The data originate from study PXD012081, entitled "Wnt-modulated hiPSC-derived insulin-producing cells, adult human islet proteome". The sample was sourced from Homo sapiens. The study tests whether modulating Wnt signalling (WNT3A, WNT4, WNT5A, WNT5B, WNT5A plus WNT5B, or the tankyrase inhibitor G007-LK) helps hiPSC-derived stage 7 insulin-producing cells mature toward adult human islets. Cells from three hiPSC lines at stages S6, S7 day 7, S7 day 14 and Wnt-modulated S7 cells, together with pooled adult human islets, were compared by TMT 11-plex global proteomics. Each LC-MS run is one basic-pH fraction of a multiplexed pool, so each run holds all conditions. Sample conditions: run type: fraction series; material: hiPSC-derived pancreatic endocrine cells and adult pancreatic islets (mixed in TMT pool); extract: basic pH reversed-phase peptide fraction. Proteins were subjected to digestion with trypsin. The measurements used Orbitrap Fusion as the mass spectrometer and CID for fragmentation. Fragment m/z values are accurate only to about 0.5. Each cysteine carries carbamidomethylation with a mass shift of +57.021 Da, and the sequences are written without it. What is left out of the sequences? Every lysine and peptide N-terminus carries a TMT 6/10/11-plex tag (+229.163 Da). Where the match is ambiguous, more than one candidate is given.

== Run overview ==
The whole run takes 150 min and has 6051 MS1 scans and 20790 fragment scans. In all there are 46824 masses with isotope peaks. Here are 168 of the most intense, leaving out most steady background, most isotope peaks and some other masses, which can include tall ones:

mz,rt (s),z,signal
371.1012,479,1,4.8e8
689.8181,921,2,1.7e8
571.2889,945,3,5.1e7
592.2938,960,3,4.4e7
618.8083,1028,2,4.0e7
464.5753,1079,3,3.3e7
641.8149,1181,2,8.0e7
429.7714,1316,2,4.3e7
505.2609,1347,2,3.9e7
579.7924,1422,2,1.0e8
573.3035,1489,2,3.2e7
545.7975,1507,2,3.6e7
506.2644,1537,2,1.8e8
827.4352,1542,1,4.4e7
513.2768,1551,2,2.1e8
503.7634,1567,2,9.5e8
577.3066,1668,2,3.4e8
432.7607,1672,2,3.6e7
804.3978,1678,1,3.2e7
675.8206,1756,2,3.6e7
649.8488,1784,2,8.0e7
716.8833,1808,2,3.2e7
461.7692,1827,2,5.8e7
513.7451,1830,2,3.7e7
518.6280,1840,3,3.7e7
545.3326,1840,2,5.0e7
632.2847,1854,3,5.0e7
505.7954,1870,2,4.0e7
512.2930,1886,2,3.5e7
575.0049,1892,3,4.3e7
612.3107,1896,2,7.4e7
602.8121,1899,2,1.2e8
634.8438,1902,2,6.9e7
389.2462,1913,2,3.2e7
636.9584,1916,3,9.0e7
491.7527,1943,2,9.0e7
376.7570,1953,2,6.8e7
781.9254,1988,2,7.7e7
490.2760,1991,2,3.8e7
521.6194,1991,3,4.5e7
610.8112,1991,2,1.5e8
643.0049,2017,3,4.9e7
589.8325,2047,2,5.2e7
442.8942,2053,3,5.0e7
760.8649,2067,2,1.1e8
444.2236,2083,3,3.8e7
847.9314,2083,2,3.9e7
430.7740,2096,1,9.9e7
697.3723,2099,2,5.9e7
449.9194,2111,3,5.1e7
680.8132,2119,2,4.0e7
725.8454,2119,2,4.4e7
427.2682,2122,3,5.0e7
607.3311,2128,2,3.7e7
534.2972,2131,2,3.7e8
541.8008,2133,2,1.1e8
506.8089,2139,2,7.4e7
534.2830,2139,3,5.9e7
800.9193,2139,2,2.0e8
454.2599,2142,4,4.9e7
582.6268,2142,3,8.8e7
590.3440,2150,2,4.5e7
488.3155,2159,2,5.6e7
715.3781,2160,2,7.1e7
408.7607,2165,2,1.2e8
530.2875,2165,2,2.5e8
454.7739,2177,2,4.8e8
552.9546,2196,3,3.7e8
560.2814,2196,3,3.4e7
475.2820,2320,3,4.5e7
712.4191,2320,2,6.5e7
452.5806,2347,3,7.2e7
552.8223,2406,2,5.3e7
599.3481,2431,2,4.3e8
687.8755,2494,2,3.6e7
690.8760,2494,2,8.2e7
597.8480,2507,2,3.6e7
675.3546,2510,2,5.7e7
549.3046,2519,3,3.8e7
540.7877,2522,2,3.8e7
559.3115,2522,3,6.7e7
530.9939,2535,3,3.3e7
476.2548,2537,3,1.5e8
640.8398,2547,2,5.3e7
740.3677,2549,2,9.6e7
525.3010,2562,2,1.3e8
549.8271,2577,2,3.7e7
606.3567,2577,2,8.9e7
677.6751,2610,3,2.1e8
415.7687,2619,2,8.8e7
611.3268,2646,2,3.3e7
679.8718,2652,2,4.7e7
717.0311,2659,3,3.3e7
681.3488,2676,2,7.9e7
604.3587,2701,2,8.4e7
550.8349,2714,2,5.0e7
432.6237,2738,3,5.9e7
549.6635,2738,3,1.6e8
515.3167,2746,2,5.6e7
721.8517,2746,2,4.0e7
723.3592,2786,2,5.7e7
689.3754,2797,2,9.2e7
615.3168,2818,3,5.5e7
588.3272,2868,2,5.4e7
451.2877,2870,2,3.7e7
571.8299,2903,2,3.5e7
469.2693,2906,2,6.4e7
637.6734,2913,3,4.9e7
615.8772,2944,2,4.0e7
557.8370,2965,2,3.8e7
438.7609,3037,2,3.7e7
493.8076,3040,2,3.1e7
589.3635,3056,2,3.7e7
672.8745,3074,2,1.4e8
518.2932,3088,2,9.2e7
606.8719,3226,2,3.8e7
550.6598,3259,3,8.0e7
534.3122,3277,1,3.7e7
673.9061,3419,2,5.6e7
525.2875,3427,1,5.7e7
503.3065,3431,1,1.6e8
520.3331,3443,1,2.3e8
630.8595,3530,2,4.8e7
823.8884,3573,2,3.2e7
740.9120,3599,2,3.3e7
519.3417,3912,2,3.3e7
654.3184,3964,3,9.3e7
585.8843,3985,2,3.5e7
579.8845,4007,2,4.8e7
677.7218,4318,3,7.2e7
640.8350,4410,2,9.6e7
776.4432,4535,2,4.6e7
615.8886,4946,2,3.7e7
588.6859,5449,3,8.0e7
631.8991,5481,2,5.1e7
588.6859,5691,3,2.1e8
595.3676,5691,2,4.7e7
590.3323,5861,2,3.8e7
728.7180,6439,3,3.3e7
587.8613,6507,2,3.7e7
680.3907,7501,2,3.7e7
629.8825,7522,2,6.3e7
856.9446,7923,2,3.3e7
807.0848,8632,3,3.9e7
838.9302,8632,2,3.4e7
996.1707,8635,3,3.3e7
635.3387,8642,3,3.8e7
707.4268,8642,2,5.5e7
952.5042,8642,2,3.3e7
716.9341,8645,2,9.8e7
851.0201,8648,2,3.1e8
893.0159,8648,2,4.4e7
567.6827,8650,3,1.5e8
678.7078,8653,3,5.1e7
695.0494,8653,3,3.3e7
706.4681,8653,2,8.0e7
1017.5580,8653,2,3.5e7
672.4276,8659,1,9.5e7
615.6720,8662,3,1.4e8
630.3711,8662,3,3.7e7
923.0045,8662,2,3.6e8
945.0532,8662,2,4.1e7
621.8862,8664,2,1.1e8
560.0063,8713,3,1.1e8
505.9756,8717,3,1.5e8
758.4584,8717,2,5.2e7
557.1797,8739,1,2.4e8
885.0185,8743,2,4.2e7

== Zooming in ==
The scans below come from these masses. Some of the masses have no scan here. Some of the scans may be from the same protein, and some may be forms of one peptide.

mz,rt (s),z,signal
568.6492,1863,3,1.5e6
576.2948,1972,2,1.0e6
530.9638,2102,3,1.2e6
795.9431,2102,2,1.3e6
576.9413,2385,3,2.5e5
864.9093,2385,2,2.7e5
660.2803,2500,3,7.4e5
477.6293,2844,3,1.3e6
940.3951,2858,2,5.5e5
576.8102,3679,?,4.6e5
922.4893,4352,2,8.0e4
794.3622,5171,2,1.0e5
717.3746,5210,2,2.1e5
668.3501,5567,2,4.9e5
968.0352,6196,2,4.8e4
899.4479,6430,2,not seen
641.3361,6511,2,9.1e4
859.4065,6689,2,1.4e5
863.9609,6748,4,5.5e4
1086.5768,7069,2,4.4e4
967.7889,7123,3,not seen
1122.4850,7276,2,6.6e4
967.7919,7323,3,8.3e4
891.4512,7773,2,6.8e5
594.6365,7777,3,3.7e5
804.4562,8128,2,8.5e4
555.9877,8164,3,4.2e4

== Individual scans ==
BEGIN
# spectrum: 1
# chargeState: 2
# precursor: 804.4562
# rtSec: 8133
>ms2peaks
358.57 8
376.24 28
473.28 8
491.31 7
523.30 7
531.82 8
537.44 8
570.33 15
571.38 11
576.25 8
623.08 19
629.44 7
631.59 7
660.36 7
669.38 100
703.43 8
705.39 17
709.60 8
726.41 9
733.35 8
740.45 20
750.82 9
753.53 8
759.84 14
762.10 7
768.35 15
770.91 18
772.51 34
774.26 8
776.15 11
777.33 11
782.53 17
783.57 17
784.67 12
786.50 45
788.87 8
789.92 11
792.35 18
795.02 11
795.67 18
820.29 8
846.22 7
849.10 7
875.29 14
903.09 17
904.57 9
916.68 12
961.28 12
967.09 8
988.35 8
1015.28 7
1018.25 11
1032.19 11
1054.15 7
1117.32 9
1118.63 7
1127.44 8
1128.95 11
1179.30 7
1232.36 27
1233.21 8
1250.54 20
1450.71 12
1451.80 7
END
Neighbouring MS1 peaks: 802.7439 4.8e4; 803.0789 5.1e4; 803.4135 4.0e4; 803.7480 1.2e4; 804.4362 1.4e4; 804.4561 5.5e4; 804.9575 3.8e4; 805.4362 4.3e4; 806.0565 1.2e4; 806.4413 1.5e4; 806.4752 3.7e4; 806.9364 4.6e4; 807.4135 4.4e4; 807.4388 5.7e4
First choice: QAFEGLLEDK
Conf.: very high
Alternatives: -
Peak labels: 376.24 (y1), 473.28 (y2-H2O), 491.31 (y2), 576.25 (b3), 705.39 (b4), 733.35 (y4), 762.10 (b5), 846.22 (y5), 875.29 (b6), 988.35 (b7), 1015.28 (y7-NH3), 1032.19 (y7), 1117.32 (b8), 1232.36 (b9), 1233.21 (b9 isotope), 1250.54 (y9)

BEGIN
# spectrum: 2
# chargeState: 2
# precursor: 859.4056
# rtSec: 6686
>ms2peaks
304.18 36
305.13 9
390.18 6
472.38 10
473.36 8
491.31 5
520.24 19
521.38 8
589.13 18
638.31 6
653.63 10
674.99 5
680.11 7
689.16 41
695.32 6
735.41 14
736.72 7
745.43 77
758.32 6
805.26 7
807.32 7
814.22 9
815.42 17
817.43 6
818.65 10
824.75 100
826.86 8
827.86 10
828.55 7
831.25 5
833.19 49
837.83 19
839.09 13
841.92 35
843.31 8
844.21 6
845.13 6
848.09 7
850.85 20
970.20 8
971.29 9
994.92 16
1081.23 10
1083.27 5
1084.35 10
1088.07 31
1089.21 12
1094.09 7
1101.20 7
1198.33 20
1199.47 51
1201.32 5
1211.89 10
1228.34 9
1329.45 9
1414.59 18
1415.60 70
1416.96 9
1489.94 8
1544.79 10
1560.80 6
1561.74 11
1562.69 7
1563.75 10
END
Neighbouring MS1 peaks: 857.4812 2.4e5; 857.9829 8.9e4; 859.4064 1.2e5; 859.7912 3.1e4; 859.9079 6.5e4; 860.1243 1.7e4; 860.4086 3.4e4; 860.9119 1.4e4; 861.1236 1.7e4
First choice: CTFGFQLDTDER
Conf.: very high
Alternatives: -
Peak labels: 304.18 (y2), 390.18 (b1), 491.31 (b2), 520.24 (y4), 521.38 (y4 isotope), 638.31 (b3), 695.32 (b4), 814.22 (a5), 970.20 (b6), 1083.27 (b7), 1198.33 (b8), 1414.59 (b10)

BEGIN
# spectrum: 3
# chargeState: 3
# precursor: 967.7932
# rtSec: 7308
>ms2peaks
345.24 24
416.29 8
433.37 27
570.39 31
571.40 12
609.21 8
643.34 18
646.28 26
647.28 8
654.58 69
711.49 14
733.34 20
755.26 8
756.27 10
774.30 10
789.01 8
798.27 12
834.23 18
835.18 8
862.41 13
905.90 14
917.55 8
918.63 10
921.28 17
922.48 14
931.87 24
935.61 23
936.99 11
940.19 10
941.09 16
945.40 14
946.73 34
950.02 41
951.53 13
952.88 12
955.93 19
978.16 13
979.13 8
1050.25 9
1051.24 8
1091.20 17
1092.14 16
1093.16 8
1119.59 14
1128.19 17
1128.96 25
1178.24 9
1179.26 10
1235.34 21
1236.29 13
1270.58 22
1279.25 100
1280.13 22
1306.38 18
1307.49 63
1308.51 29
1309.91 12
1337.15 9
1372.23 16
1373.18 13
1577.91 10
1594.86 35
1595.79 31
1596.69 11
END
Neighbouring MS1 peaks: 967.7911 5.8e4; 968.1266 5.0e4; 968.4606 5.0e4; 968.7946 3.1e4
First choice: N[+0.9840]WDAGFGLSGASSNPCSETYHGK
Conf.: very high
Alternatives: -
Peak labels: 345.24 (b1), 416.29 (y2-NH3), 433.37 (y2), 570.39 (y3), 571.40 (y3 isotope), 609.21 (b10-H2O²⁺), 646.28 (b3), 647.28 (b3 isotope), 654.58 (y9²⁺), 711.49 (y10²⁺), 733.34 (y4), 755.26 (y11²⁺), 756.27 (b5-H2O), 774.30 (b5), 789.01 (b14-H2O²⁺), 798.27 (y12²⁺ or b14²⁺), 834.23 (y5 or y13²⁺), 862.41 (y14²⁺), 905.90 (y15²⁺), 917.55 (b16-H2O²⁺), 921.28 (b6), 945.40 (y6-H2O), 1050.25 (y7), 1119.59 (y20-H2O²⁺), 1128.96 (y20²⁺), 1235.34 (b21²⁺ or b10), 1279.25 (y22²⁺), 1306.38 (b11), 1307.49 (y9), 1308.51 (y9 isotope), 1594.86 (b14)

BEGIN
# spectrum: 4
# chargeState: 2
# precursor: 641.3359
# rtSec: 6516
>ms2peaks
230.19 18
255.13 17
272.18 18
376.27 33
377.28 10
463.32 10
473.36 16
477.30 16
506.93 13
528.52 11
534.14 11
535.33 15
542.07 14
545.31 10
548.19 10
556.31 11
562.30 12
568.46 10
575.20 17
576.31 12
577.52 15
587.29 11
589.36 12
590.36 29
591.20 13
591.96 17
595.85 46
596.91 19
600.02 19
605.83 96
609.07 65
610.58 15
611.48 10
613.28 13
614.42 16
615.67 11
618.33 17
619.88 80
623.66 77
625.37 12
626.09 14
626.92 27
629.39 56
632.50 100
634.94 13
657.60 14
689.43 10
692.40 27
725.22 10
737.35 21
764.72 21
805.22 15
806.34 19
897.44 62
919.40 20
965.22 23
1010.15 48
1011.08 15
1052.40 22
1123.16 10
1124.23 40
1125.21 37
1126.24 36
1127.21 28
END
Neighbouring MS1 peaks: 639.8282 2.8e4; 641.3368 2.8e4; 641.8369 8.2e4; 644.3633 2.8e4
First choice: SCLFCIPR
Conf.: very high
Alternatives: -
Peak labels: 255.13 (y2-NH3), 272.18 (y2), 477.30 (b2), 545.31 (y4), 562.30 (a3), 590.36 (b3), 591.20 (b3 isotope), 632.50 (precursor-H2O²⁺), 692.40 (y5), 737.35 (b4), 897.44 (b5)

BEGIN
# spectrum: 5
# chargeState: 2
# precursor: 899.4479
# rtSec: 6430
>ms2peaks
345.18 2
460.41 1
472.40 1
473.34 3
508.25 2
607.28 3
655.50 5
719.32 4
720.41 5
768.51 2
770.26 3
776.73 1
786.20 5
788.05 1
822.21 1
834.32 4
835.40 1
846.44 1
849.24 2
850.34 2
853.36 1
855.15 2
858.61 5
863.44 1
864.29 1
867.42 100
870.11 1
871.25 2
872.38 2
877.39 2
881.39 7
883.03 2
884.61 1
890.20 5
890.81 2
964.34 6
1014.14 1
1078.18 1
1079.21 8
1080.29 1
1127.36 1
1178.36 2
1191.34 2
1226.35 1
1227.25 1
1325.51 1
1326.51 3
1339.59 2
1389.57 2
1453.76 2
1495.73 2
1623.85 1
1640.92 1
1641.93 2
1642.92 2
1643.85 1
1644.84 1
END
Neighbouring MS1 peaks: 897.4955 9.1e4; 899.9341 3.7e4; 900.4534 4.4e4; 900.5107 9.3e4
First choice: DYVIEDDVNM[+15.9949]AIR
Conf.: very high
Alternatives: -
Peak labels: 345.18 (b1), 607.28 (b3), 719.32 (y6), 720.41 (b4), 834.32 (y7), 835.40 (y7 isotope), 849.24 (b5), 964.34 (b6), 1079.21 (b7), 1080.29 (b7 isotope), 1191.34 (y10)

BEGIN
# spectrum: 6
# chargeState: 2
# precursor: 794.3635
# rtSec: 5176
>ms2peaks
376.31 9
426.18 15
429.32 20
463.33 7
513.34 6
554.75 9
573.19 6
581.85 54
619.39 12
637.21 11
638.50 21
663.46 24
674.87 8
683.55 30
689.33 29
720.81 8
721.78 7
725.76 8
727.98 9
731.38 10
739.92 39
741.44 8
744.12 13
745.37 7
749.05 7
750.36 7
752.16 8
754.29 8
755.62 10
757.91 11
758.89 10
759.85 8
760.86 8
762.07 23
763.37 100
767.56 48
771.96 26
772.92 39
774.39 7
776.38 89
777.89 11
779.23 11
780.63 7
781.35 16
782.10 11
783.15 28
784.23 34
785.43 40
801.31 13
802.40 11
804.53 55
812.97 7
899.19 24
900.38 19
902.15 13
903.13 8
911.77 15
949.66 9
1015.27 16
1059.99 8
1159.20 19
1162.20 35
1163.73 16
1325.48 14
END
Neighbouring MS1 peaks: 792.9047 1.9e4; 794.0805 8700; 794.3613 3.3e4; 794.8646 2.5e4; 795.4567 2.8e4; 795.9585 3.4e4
First choice: AQPYDPNFYDE
Conf.: very high
Alternatives: -
Peak labels: 426.18 (y3), 429.32 (b2), 573.19 (y4), 689.33 (b4), 784.23 (y6), 785.43 (precursor-H2O²⁺), 804.53 (b5), 899.19 (y7), 1015.27 (b7), 1159.20 (y9), 1325.48 (b9)

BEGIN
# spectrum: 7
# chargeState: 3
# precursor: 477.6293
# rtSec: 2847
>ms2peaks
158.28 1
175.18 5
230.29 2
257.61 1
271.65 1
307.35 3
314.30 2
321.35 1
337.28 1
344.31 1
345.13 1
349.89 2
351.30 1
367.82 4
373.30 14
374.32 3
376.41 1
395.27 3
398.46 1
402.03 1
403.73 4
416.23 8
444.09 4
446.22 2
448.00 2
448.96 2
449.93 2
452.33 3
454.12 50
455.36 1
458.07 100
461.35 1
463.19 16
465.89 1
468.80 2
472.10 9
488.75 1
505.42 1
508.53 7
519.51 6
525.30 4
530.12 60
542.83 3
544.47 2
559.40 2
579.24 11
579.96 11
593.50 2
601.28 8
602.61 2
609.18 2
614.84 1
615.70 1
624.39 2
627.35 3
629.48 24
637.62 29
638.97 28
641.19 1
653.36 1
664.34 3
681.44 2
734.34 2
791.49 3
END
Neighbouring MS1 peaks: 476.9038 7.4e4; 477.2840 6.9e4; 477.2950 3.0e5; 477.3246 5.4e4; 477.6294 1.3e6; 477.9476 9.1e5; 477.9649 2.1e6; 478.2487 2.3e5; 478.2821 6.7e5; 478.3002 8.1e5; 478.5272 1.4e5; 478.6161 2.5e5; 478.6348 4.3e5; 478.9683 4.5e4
First choice: NKELDVVR
Conf.: very high
Alternatives: -
Peak labels: 175.18 (y1), 373.30 (y3), 374.32 (y3 isotope), 463.19 (b4-H2O²⁺), 530.12 (b5²⁺), 579.24 (b6²⁺), 601.28 (y5)

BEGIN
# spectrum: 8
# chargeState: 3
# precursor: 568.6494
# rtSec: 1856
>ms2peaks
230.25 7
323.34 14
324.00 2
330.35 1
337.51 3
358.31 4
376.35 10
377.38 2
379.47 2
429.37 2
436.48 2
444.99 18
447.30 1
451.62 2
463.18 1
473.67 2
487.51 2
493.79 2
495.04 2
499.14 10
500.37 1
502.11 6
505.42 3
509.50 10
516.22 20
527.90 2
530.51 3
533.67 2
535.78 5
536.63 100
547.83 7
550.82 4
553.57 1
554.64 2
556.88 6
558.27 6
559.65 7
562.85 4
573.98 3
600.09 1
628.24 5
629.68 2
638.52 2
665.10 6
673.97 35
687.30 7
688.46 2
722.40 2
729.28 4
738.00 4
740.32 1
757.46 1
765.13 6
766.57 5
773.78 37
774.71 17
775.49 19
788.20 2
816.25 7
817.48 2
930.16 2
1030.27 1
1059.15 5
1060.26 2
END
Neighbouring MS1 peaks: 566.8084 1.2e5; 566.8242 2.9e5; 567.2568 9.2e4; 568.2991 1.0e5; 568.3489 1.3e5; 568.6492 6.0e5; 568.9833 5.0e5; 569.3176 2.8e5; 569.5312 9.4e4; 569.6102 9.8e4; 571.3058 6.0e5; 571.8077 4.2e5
First choice: QAEEENELRK
Conf.: very high
Alternatives: -
Peak labels: 323.34 (y3²⁺), 376.35 (y1), 377.38 (y1 isotope), 429.37 (b2), 444.99 (y5²⁺), 509.50 (y6²⁺), 558.27 (b3), 573.98 (y7²⁺), 638.52 (y8²⁺), 673.97 (y9²⁺), 687.30 (b4), 688.46 (b4 isotope), 816.25 (b5)

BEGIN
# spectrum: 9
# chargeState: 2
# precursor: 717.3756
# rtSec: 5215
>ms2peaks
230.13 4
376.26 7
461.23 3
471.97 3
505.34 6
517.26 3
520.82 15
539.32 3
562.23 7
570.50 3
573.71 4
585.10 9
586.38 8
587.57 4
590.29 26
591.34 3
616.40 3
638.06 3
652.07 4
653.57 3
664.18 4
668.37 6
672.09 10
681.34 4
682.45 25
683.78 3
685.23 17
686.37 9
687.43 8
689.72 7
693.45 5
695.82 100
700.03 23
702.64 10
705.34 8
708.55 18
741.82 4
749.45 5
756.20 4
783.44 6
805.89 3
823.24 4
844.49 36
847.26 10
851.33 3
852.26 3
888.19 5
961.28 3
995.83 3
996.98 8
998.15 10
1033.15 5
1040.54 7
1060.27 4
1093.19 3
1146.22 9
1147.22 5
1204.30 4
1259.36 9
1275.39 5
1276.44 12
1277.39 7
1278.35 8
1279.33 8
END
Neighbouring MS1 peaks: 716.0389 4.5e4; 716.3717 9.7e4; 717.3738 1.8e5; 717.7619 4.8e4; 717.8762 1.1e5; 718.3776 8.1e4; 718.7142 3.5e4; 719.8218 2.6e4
First choice: GSSEPCWLIR
Conf.: very high
Alternatives: -
Peak labels: 461.23 (b3), 562.23 (a4), 590.29 (b4), 591.34 (b4 isotope), 708.55 (precursor-H2O²⁺), 844.49 (y6), 847.26 (b6), 1259.36 (b9)

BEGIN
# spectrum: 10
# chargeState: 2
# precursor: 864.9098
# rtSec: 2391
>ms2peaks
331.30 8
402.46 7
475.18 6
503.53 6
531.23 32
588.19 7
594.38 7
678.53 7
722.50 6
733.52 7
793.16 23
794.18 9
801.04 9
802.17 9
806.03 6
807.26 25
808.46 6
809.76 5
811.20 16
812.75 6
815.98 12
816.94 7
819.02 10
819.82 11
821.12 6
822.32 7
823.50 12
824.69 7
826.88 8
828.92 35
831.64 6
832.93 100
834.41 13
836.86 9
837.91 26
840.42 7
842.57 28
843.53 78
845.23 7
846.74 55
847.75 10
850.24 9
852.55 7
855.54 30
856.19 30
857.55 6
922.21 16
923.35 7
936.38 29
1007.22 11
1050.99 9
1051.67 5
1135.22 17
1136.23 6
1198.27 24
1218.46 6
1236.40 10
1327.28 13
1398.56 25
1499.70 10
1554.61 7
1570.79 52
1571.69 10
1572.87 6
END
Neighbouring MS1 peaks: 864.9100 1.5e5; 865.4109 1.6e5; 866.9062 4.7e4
First choice: TAEFEEAQTSACR
Conf.: very high
Alternatives: -
Peak labels: 475.18 (y4-H2O), 531.23 (b3), 793.16 (y7), 794.18 (y7 isotope), 807.26 (b5), 808.46 (b5 isotope), 856.19 (precursor-H2O²⁺), 922.21 (y8), 923.35 (y8 isotope), 936.38 (b6), 1007.22 (b7), 1135.22 (b8), 1136.23 (b8 isotope), 1198.27 (y10), 1218.46 (b9-H2O), 1236.40 (b9), 1327.28 (y11), 1398.56 (y12), 1554.61 (b12)

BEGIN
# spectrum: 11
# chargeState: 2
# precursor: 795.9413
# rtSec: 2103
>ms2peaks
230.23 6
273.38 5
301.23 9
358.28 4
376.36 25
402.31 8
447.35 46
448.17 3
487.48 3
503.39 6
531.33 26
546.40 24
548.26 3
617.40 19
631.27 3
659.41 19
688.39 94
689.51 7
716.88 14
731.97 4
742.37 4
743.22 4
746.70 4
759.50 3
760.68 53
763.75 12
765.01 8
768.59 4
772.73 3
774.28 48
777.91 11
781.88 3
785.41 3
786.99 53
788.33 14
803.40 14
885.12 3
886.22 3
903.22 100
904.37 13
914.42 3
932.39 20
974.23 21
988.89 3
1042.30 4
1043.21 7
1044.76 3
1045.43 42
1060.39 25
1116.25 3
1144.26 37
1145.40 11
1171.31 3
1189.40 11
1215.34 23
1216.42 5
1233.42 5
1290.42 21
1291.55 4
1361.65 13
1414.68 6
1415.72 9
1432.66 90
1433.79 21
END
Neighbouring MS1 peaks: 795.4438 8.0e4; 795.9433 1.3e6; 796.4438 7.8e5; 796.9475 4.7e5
First choice: ATEQEDAAVAK
Conf.: very high
Alternatives: -
Peak labels: 301.23 (b1), 358.28 (y1-H2O), 376.36 (y1), 402.31 (b2 or y6²⁺), 447.35 (y2), 448.17 (y2 isotope), 503.39 (a3), 531.33 (b3), 546.40 (y3), 617.40 (y4), 631.27 (a4), 659.41 (b4), 688.39 (y5), 689.51 (y5 isotope), 785.41 (y6-H2O), 786.99 (precursor-H2O²⁺), 788.33 (b5), 803.40 (y6), 903.22 (b6), 904.37 (b6 isotope), 914.42 (y7-H2O), 932.39 (y7), 974.23 (b7), 1045.43 (b8), 1060.39 (y8), 1144.26 (b9), 1145.40 (b9 isotope), 1189.40 (y9), 1215.34 (b10), 1216.42 (b10 isotope), 1290.42 (y10), 1291.55 (y10 isotope)

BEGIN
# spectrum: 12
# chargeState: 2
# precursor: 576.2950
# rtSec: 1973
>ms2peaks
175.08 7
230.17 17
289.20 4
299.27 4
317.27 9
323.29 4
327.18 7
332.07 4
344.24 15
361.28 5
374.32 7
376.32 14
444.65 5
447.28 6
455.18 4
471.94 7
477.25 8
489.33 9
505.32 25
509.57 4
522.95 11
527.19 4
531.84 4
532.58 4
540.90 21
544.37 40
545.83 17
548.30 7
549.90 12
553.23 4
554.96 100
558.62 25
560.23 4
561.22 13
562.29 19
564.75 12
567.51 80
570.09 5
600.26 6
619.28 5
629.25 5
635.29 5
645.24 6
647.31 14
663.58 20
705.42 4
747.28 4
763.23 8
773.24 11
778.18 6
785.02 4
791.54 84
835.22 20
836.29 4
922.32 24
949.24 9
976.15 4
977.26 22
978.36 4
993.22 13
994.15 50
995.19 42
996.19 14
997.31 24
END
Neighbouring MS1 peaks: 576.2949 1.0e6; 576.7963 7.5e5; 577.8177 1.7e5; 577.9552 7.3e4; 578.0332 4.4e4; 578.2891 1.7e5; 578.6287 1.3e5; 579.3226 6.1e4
First choice: SGMGTQWR
Conf.: very high
Alternatives: -
Peak labels: 175.08 (y1), 289.20 (a1), 317.27 (b1), 344.24 (y2-NH3), 361.28 (y2), 374.32 (b2), 477.25 (a3), 489.33 (y3), 505.32 (b3), 544.37 (b4-H2O), 562.29 (b4), 567.51 (precursor-H2O²⁺), 629.25 (y5-H2O), 645.24 (b5-H2O), 647.31 (y5), 663.58 (b5), 791.54 (b6), 835.22 (y7), 836.29 (y7 isotope), 977.26 (b7), 978.36 (b7 isotope)

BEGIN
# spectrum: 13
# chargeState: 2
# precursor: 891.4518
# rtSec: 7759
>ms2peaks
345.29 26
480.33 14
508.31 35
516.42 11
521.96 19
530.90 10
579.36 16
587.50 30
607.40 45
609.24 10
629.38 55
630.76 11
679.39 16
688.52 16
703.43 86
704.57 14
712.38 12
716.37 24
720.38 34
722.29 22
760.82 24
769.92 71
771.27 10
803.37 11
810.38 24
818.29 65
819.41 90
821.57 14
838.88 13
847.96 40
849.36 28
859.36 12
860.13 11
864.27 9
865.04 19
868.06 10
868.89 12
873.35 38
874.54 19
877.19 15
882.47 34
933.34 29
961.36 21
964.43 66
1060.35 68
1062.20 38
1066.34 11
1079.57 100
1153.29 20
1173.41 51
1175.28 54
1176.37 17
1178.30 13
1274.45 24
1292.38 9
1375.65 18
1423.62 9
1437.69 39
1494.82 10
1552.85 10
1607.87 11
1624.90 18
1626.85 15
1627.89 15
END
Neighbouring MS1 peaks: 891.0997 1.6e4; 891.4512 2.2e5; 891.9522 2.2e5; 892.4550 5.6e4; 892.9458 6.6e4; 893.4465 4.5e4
Compared with scan 5, the neutral mass is about 15.99 Da lighter. The peaks in common include scan 5's b1, b3, b4, b5, b6 and b7. Shifted by that mass: that scan's y6 to 703.43, y7 to 818.29, y10 to 1175.28.
First choice: DYVIEDDVNMAIR
Conf.: very high
Alternatives: -
Peak labels: 345.29 (b1), 480.33 (a2), 508.31 (b2), 579.36 (a3), 607.40 (b3), 703.43 (y6), 704.57 (y6 isotope), 720.38 (b4), 818.29 (y7), 821.57 (a5), 849.36 (b5), 882.47 (precursor-H2O²⁺), 933.34 (y8), 964.43 (b6), 1062.20 (y9), 1079.57 (b7), 1175.28 (y10), 1176.37 (y10 isotope), 1274.45 (y11 or b9-H2O), 1292.38 (b9), 1423.62 (b10), 1437.69 (y12), 1494.82 (b11), 1607.87 (b12)

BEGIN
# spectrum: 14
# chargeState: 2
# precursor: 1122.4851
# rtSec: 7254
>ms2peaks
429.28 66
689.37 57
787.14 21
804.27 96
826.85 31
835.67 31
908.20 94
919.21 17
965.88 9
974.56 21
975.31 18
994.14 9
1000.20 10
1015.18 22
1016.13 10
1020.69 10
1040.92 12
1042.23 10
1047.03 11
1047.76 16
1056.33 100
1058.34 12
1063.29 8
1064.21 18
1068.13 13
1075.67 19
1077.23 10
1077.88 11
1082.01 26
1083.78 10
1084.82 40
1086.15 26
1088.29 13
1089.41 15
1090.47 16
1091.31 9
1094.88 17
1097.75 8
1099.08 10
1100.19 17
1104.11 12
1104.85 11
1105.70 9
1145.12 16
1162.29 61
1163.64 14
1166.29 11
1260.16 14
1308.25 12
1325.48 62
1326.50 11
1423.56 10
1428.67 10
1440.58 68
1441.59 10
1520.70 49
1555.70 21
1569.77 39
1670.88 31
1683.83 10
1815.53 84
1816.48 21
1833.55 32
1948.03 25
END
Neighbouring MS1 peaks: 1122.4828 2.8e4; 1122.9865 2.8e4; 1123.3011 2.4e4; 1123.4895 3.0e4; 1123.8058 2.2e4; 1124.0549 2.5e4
Compared with scan 6, the neutral mass is about 656.24 Da heavier. The peaks in common include scan 6's b2, b4, b7 and b9. Shifted by that mass: scan 6's y7 to 1555.70 (y13 here), y9 to 1815.53 (y15 here).
First choice: AQPYDPNFYDETYDYGG
Conf.: very high
Alternatives: -
Peak labels: 429.28 (b2), 689.37 (b4), 787.14 (b5-NH3 or y7-NH3), 804.27 (y7 or b5), 919.21 (y8), 1015.18 (b7), 1016.13 (b7 isotope), 1162.29 (b8), 1325.48 (b9), 1326.50 (b9 isotope), 1423.56 (b10-NH3 or y12-NH3), 1440.58 (y12 or b10), 1555.70 (y13), 1569.77 (b11), 1670.88 (b12), 1815.53 (y15), 1816.48 (y15 isotope), 1833.55 (b13)

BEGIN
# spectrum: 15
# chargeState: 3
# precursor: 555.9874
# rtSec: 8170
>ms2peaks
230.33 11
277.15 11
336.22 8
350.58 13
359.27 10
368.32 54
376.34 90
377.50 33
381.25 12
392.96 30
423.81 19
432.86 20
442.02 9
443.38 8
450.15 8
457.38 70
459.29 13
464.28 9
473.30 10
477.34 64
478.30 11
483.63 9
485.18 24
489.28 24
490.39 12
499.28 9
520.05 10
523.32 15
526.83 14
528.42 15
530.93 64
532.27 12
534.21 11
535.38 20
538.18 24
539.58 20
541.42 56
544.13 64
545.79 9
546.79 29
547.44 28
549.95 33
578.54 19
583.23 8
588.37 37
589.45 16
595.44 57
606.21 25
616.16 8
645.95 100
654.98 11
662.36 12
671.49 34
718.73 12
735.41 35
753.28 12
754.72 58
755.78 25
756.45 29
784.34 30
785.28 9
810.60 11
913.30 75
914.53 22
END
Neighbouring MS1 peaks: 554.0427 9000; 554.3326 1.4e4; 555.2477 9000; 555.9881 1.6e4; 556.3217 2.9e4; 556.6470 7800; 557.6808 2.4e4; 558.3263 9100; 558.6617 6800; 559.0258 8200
First choice: LQEALEFETK
Conf.: very high
Alternatives: -
Peak labels: 336.22 (b4²⁺), 376.34 (y1), 377.50 (y1 isotope), 392.96 (b5²⁺), 442.02 (y5²⁺), 457.38 (b6²⁺), 459.29 (y2-H2O), 477.34 (y2), 478.30 (y2 isotope), 530.93 (b7²⁺), 534.21 (y7²⁺), 549.95 (precursor-H2O³⁺), 583.23 (b3-NH3), 595.44 (b8²⁺), 606.21 (y3), 645.95 (b9²⁺), 662.36 (y9²⁺), 671.49 (b4), 753.28 (y4), 784.34 (b5), 785.28 (b5 isotope), 913.30 (b6)

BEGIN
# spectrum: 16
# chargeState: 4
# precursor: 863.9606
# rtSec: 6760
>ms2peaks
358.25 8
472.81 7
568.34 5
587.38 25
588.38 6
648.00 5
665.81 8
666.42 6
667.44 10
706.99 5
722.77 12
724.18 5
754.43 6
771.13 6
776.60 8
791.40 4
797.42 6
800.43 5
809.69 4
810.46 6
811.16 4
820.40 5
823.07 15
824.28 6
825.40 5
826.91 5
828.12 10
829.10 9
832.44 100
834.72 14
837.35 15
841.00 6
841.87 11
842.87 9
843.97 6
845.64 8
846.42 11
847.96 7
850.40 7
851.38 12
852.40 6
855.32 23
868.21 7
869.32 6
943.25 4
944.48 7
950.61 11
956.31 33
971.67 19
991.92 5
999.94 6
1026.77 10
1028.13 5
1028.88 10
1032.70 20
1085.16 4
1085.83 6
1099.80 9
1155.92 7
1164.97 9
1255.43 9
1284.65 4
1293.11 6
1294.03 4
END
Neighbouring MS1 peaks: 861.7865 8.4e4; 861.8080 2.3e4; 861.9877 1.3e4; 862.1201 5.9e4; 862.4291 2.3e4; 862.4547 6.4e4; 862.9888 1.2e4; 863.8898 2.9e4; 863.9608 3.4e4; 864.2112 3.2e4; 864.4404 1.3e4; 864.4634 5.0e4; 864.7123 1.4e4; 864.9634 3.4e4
First choice: QPIVSNPCGTNNGGCSHLCLIKPGGK
Conf.: very high
Alternatives: -
Peak labels: 568.34 (b3), 587.38 (y4), 588.38 (y4 isotope), 667.44 (b4), 722.77 (y9²⁺), 754.43 (b5), 834.72 (y11²⁺), 850.40 (b6-H2O), 851.38 (b6-NH3), 852.40 (b6-NH3 isotope), 943.25 (y13²⁺), 956.31 (b22³⁺), 971.67 (y14²⁺), 1026.77 (b25³⁺ or y25-H2O³⁺), 1028.88 (y15²⁺), 1032.70 (y25³⁺), 1085.83 (y16²⁺), 1164.97 (y18²⁺), 1255.43 (b21²⁺), 1293.11 (y20²⁺)

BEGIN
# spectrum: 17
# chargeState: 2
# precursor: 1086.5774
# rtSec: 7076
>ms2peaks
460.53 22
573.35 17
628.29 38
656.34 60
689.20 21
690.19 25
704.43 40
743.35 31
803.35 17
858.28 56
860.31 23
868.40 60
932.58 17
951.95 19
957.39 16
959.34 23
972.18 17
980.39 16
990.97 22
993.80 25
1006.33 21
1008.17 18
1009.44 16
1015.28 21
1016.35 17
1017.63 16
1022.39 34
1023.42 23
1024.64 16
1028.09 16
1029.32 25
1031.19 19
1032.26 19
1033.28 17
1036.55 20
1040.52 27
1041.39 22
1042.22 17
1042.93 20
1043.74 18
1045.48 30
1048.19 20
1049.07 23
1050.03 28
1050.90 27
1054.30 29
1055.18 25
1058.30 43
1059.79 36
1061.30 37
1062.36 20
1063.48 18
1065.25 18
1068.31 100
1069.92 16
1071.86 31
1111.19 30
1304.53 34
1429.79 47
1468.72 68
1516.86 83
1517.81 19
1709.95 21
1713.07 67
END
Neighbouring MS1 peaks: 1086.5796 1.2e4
First choice: TEPVPDQDELDQLSK
Conf.: very high
Alternatives: -
Peak labels: 628.29 (a4), 656.34 (b4), 704.43 (y4), 868.40 (b6), 932.58 (y6), 1061.30 (y7), 1062.36 (y7 isotope), 1304.53 (y9), 1468.72 (b11), 1516.86 (y11), 1517.81 (y11 isotope), 1709.95 (b13), 1713.07 (y13)

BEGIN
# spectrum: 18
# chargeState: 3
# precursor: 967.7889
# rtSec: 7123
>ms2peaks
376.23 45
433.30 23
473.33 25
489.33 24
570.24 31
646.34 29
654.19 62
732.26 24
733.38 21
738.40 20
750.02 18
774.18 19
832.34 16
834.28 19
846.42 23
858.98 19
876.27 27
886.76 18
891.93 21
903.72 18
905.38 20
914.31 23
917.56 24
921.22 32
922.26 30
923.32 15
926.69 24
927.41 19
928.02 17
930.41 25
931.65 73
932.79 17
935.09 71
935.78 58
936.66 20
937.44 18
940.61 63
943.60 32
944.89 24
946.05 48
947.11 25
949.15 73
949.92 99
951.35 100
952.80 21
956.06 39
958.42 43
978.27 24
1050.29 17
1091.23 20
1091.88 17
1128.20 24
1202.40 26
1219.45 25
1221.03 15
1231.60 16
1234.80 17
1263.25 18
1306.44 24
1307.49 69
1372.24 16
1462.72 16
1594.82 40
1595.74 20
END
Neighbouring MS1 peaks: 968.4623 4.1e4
Same precursor as scan 3, but 3 min earlier. Recurring here: that scan's b5, b6, b11, b14, y2, y3, y7 and y9.
First choice: N[+0.9840]WDAGFGLSGASSNPCSETYHGK
Conf.: high
Alternatives: -
Peak labels: 376.23 (y1), 433.30 (y2), 570.24 (y3), 646.34 (b3), 654.19 (b11²⁺ or y9²⁺), 774.18 (b5), 834.28 (y5 or y13²⁺), 846.42 (b15²⁺), 917.56 (b16-H2O²⁺), 921.22 (b6), 926.69 (b16²⁺), 978.27 (b7), 1050.29 (y7), 1306.44 (b11), 1307.49 (y9), 1594.82 (b14)

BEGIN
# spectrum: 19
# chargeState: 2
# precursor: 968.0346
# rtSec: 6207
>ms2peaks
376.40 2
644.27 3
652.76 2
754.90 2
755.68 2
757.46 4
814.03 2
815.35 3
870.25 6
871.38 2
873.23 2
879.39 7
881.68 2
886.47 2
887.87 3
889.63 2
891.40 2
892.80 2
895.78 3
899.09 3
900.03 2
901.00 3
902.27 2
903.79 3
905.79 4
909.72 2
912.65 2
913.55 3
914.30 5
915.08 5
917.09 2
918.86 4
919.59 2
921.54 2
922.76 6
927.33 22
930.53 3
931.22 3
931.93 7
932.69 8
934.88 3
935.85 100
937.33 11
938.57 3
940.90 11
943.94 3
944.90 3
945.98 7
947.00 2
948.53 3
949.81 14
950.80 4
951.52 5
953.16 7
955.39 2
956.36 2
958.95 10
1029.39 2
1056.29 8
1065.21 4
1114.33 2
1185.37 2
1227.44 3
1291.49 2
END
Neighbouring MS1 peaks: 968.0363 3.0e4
First choice: NNSVILADEM[+15.9949]GLGK
Conf.: high
Alternatives: -
Peak labels: 644.27 (b4), 870.25 (b6), 871.38 (b6 isotope), 879.39 (y6), 958.95 (precursor-H2O²⁺), 1056.29 (b8), 1065.21 (y8), 1185.37 (b9), 1291.49 (y10)

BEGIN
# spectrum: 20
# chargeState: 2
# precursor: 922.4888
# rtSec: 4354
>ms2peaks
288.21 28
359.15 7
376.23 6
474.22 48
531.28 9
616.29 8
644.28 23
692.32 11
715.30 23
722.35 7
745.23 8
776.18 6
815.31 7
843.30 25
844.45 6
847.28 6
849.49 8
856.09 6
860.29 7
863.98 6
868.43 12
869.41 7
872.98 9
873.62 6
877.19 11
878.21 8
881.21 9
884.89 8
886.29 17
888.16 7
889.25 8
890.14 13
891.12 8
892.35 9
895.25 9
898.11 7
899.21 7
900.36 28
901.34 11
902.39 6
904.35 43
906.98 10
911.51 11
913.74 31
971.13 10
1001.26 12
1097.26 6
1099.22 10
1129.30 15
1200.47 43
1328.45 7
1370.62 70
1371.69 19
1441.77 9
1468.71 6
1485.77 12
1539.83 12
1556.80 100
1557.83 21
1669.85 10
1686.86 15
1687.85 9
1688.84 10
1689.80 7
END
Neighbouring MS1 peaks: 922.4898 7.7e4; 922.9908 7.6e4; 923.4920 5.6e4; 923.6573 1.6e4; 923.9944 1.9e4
First choice: EDGLAQQQTQLN[+0.9840]LR
Conf.: very high
Alternatives: -
Peak labels: 288.21 (y2), 359.15 (b1), 474.22 (b2), 531.28 (b3), 616.29 (a4), 644.28 (b4 or y5), 715.30 (b5), 745.23 (y6), 815.31 (a6), 843.30 (b6), 844.45 (b6 isotope), 873.62 (y7), 913.74 (precursor-H2O²⁺), 1001.26 (y8), 1129.30 (y9), 1200.47 (y10), 1328.45 (b10), 1370.62 (y12), 1371.69 (y12 isotope), 1441.77 (b11), 1468.71 (y13-NH3), 1485.77 (y13), 1556.80 (b12), 1557.83 (b12 isotope), 1669.85 (b13)

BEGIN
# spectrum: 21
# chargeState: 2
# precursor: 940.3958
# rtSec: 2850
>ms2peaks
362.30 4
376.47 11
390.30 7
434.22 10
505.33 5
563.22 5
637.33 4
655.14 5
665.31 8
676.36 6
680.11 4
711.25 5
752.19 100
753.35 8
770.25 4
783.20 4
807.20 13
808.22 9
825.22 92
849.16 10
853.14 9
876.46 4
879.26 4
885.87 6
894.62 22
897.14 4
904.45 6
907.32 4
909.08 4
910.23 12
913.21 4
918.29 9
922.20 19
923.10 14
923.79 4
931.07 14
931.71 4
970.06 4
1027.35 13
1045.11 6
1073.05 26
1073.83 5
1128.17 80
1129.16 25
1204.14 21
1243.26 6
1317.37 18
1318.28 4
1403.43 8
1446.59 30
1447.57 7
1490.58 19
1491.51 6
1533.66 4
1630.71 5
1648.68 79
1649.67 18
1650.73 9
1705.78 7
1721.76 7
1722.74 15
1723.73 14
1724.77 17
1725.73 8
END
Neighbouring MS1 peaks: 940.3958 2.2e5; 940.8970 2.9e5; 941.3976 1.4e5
First choice: CSCDTGYMLESDGR
Conf.: very high
Alternatives: -
Peak labels: 390.30 (b1), 434.22 (y4), 563.22 (y5), 637.33 (b3), 676.36 (y6), 752.19 (b4), 753.35 (b4 isotope), 807.20 (y7), 825.22 (a5), 853.14 (b5), 910.23 (b6), 931.07 (precursor-H2O²⁺), 1027.35 (y9), 1128.17 (y10), 1129.16 (y10 isotope), 1204.14 (b8), 1243.26 (y11), 1317.37 (b9), 1318.28 (b9 isotope), 1403.43 (y12), 1446.59 (b10), 1447.57 (b10 isotope), 1490.58 (y13), 1491.51 (y13 isotope), 1533.66 (b11), 1630.71 (b12-H2O), 1648.68 (b12), 1649.67 (b12 isotope), 1705.78 (b13)

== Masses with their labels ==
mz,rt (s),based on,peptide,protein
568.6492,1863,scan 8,QAEEENELRK,FMNL2
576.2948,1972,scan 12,SGMGTQWR,FASN
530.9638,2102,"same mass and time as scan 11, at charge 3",ATEQEDAAVAK,RRBP1
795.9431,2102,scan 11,ATEQEDAAVAK,RRBP1
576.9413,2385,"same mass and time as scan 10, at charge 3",TAEFEEAQTSACR,RRBP1
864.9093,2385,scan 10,TAEFEEAQTSACR,RRBP1
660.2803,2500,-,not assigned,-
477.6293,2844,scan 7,NKELDVVR,FMNL2
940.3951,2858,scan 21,CSCDTGYMLESDGR,LRP2
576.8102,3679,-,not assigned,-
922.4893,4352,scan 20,EDGLAQQQTQLN[+0.9840]LR,FASN
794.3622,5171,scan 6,AQPYDPNFYDE,HNRNPK
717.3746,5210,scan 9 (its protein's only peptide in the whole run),GSSEPCWLIR,HEATR6 (rests on one peptide)
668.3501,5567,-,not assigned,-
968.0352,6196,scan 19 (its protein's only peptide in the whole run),NNSVILADEM[+15.9949]GLGK,CHD2 (rests on one peptide)
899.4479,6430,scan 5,DYVIEDDVNM[+15.9949]AIR,MCM2
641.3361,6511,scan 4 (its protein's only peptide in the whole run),SCLFCIPR,NYNRIN (rests on one peptide)
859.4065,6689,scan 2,CTFGFQLDTDER,LRP2
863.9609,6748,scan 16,QPIVSNPCGTNNGGCSHLCLIKPGGK,LRP2
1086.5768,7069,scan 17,TEPVPDQDELDQLSK,CPA1
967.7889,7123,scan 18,N[+0.9840]WDAGFGLSGASSNPCSETYHGK,CPA1
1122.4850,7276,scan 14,AQPYDPNFYDETYDYGG,HNRNPK
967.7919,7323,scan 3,N[+0.9840]WDAGFGLSGASSNPCSETYHGK,CPA1
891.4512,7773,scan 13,DYVIEDDVNMAIR,MCM2
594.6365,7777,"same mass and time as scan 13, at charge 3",DYVIEDDVNMAIR,MCM2
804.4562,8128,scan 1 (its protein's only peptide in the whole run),QAFEGLLEDK,MIGA2 (rests on one peptide)
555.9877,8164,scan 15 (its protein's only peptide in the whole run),LQEALEFETK,DACH1 (rests on one peptide)

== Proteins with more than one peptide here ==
- Scans 2, 16 and 21: 3 peptides of Low-density lipoprotein receptor-related protein 2 (LRP2, P98164). These scans cover residues 691-702, 1413-1426 and 3462-3487 of its 4655 residues.
- Scans 3, 17 and 18: 2 peptides of Carboxypeptidase A1 (CPA1, P15085). These scans cover residues 256-278 and 320-334 of its 419 residues.
- Scans 6 and 14: 2 peptides of Heterogeneous nuclear ribonucleoprotein K (HNRNPK, P61978). These scans cover residues 222-238 of its 463 residues.
- Scans 7 and 8: 2 peptides of Formin-like protein 2 (FMNL2, Q96PY5). These scans cover residues 431-438 and 983-992 of its 1086 residues.
- Scans 10 and 11: 2 peptides of Ribosome-binding protein 1 (RRBP1, Q9P2E9). These scans cover residues 710-720 and 1312-1324 of its 1410 residues.
- Scans 12 and 20: 2 peptides of Fatty acid synthase (FASN, P49327). These scans cover residues 497-504 and 2207-2220 of its 2511 residues.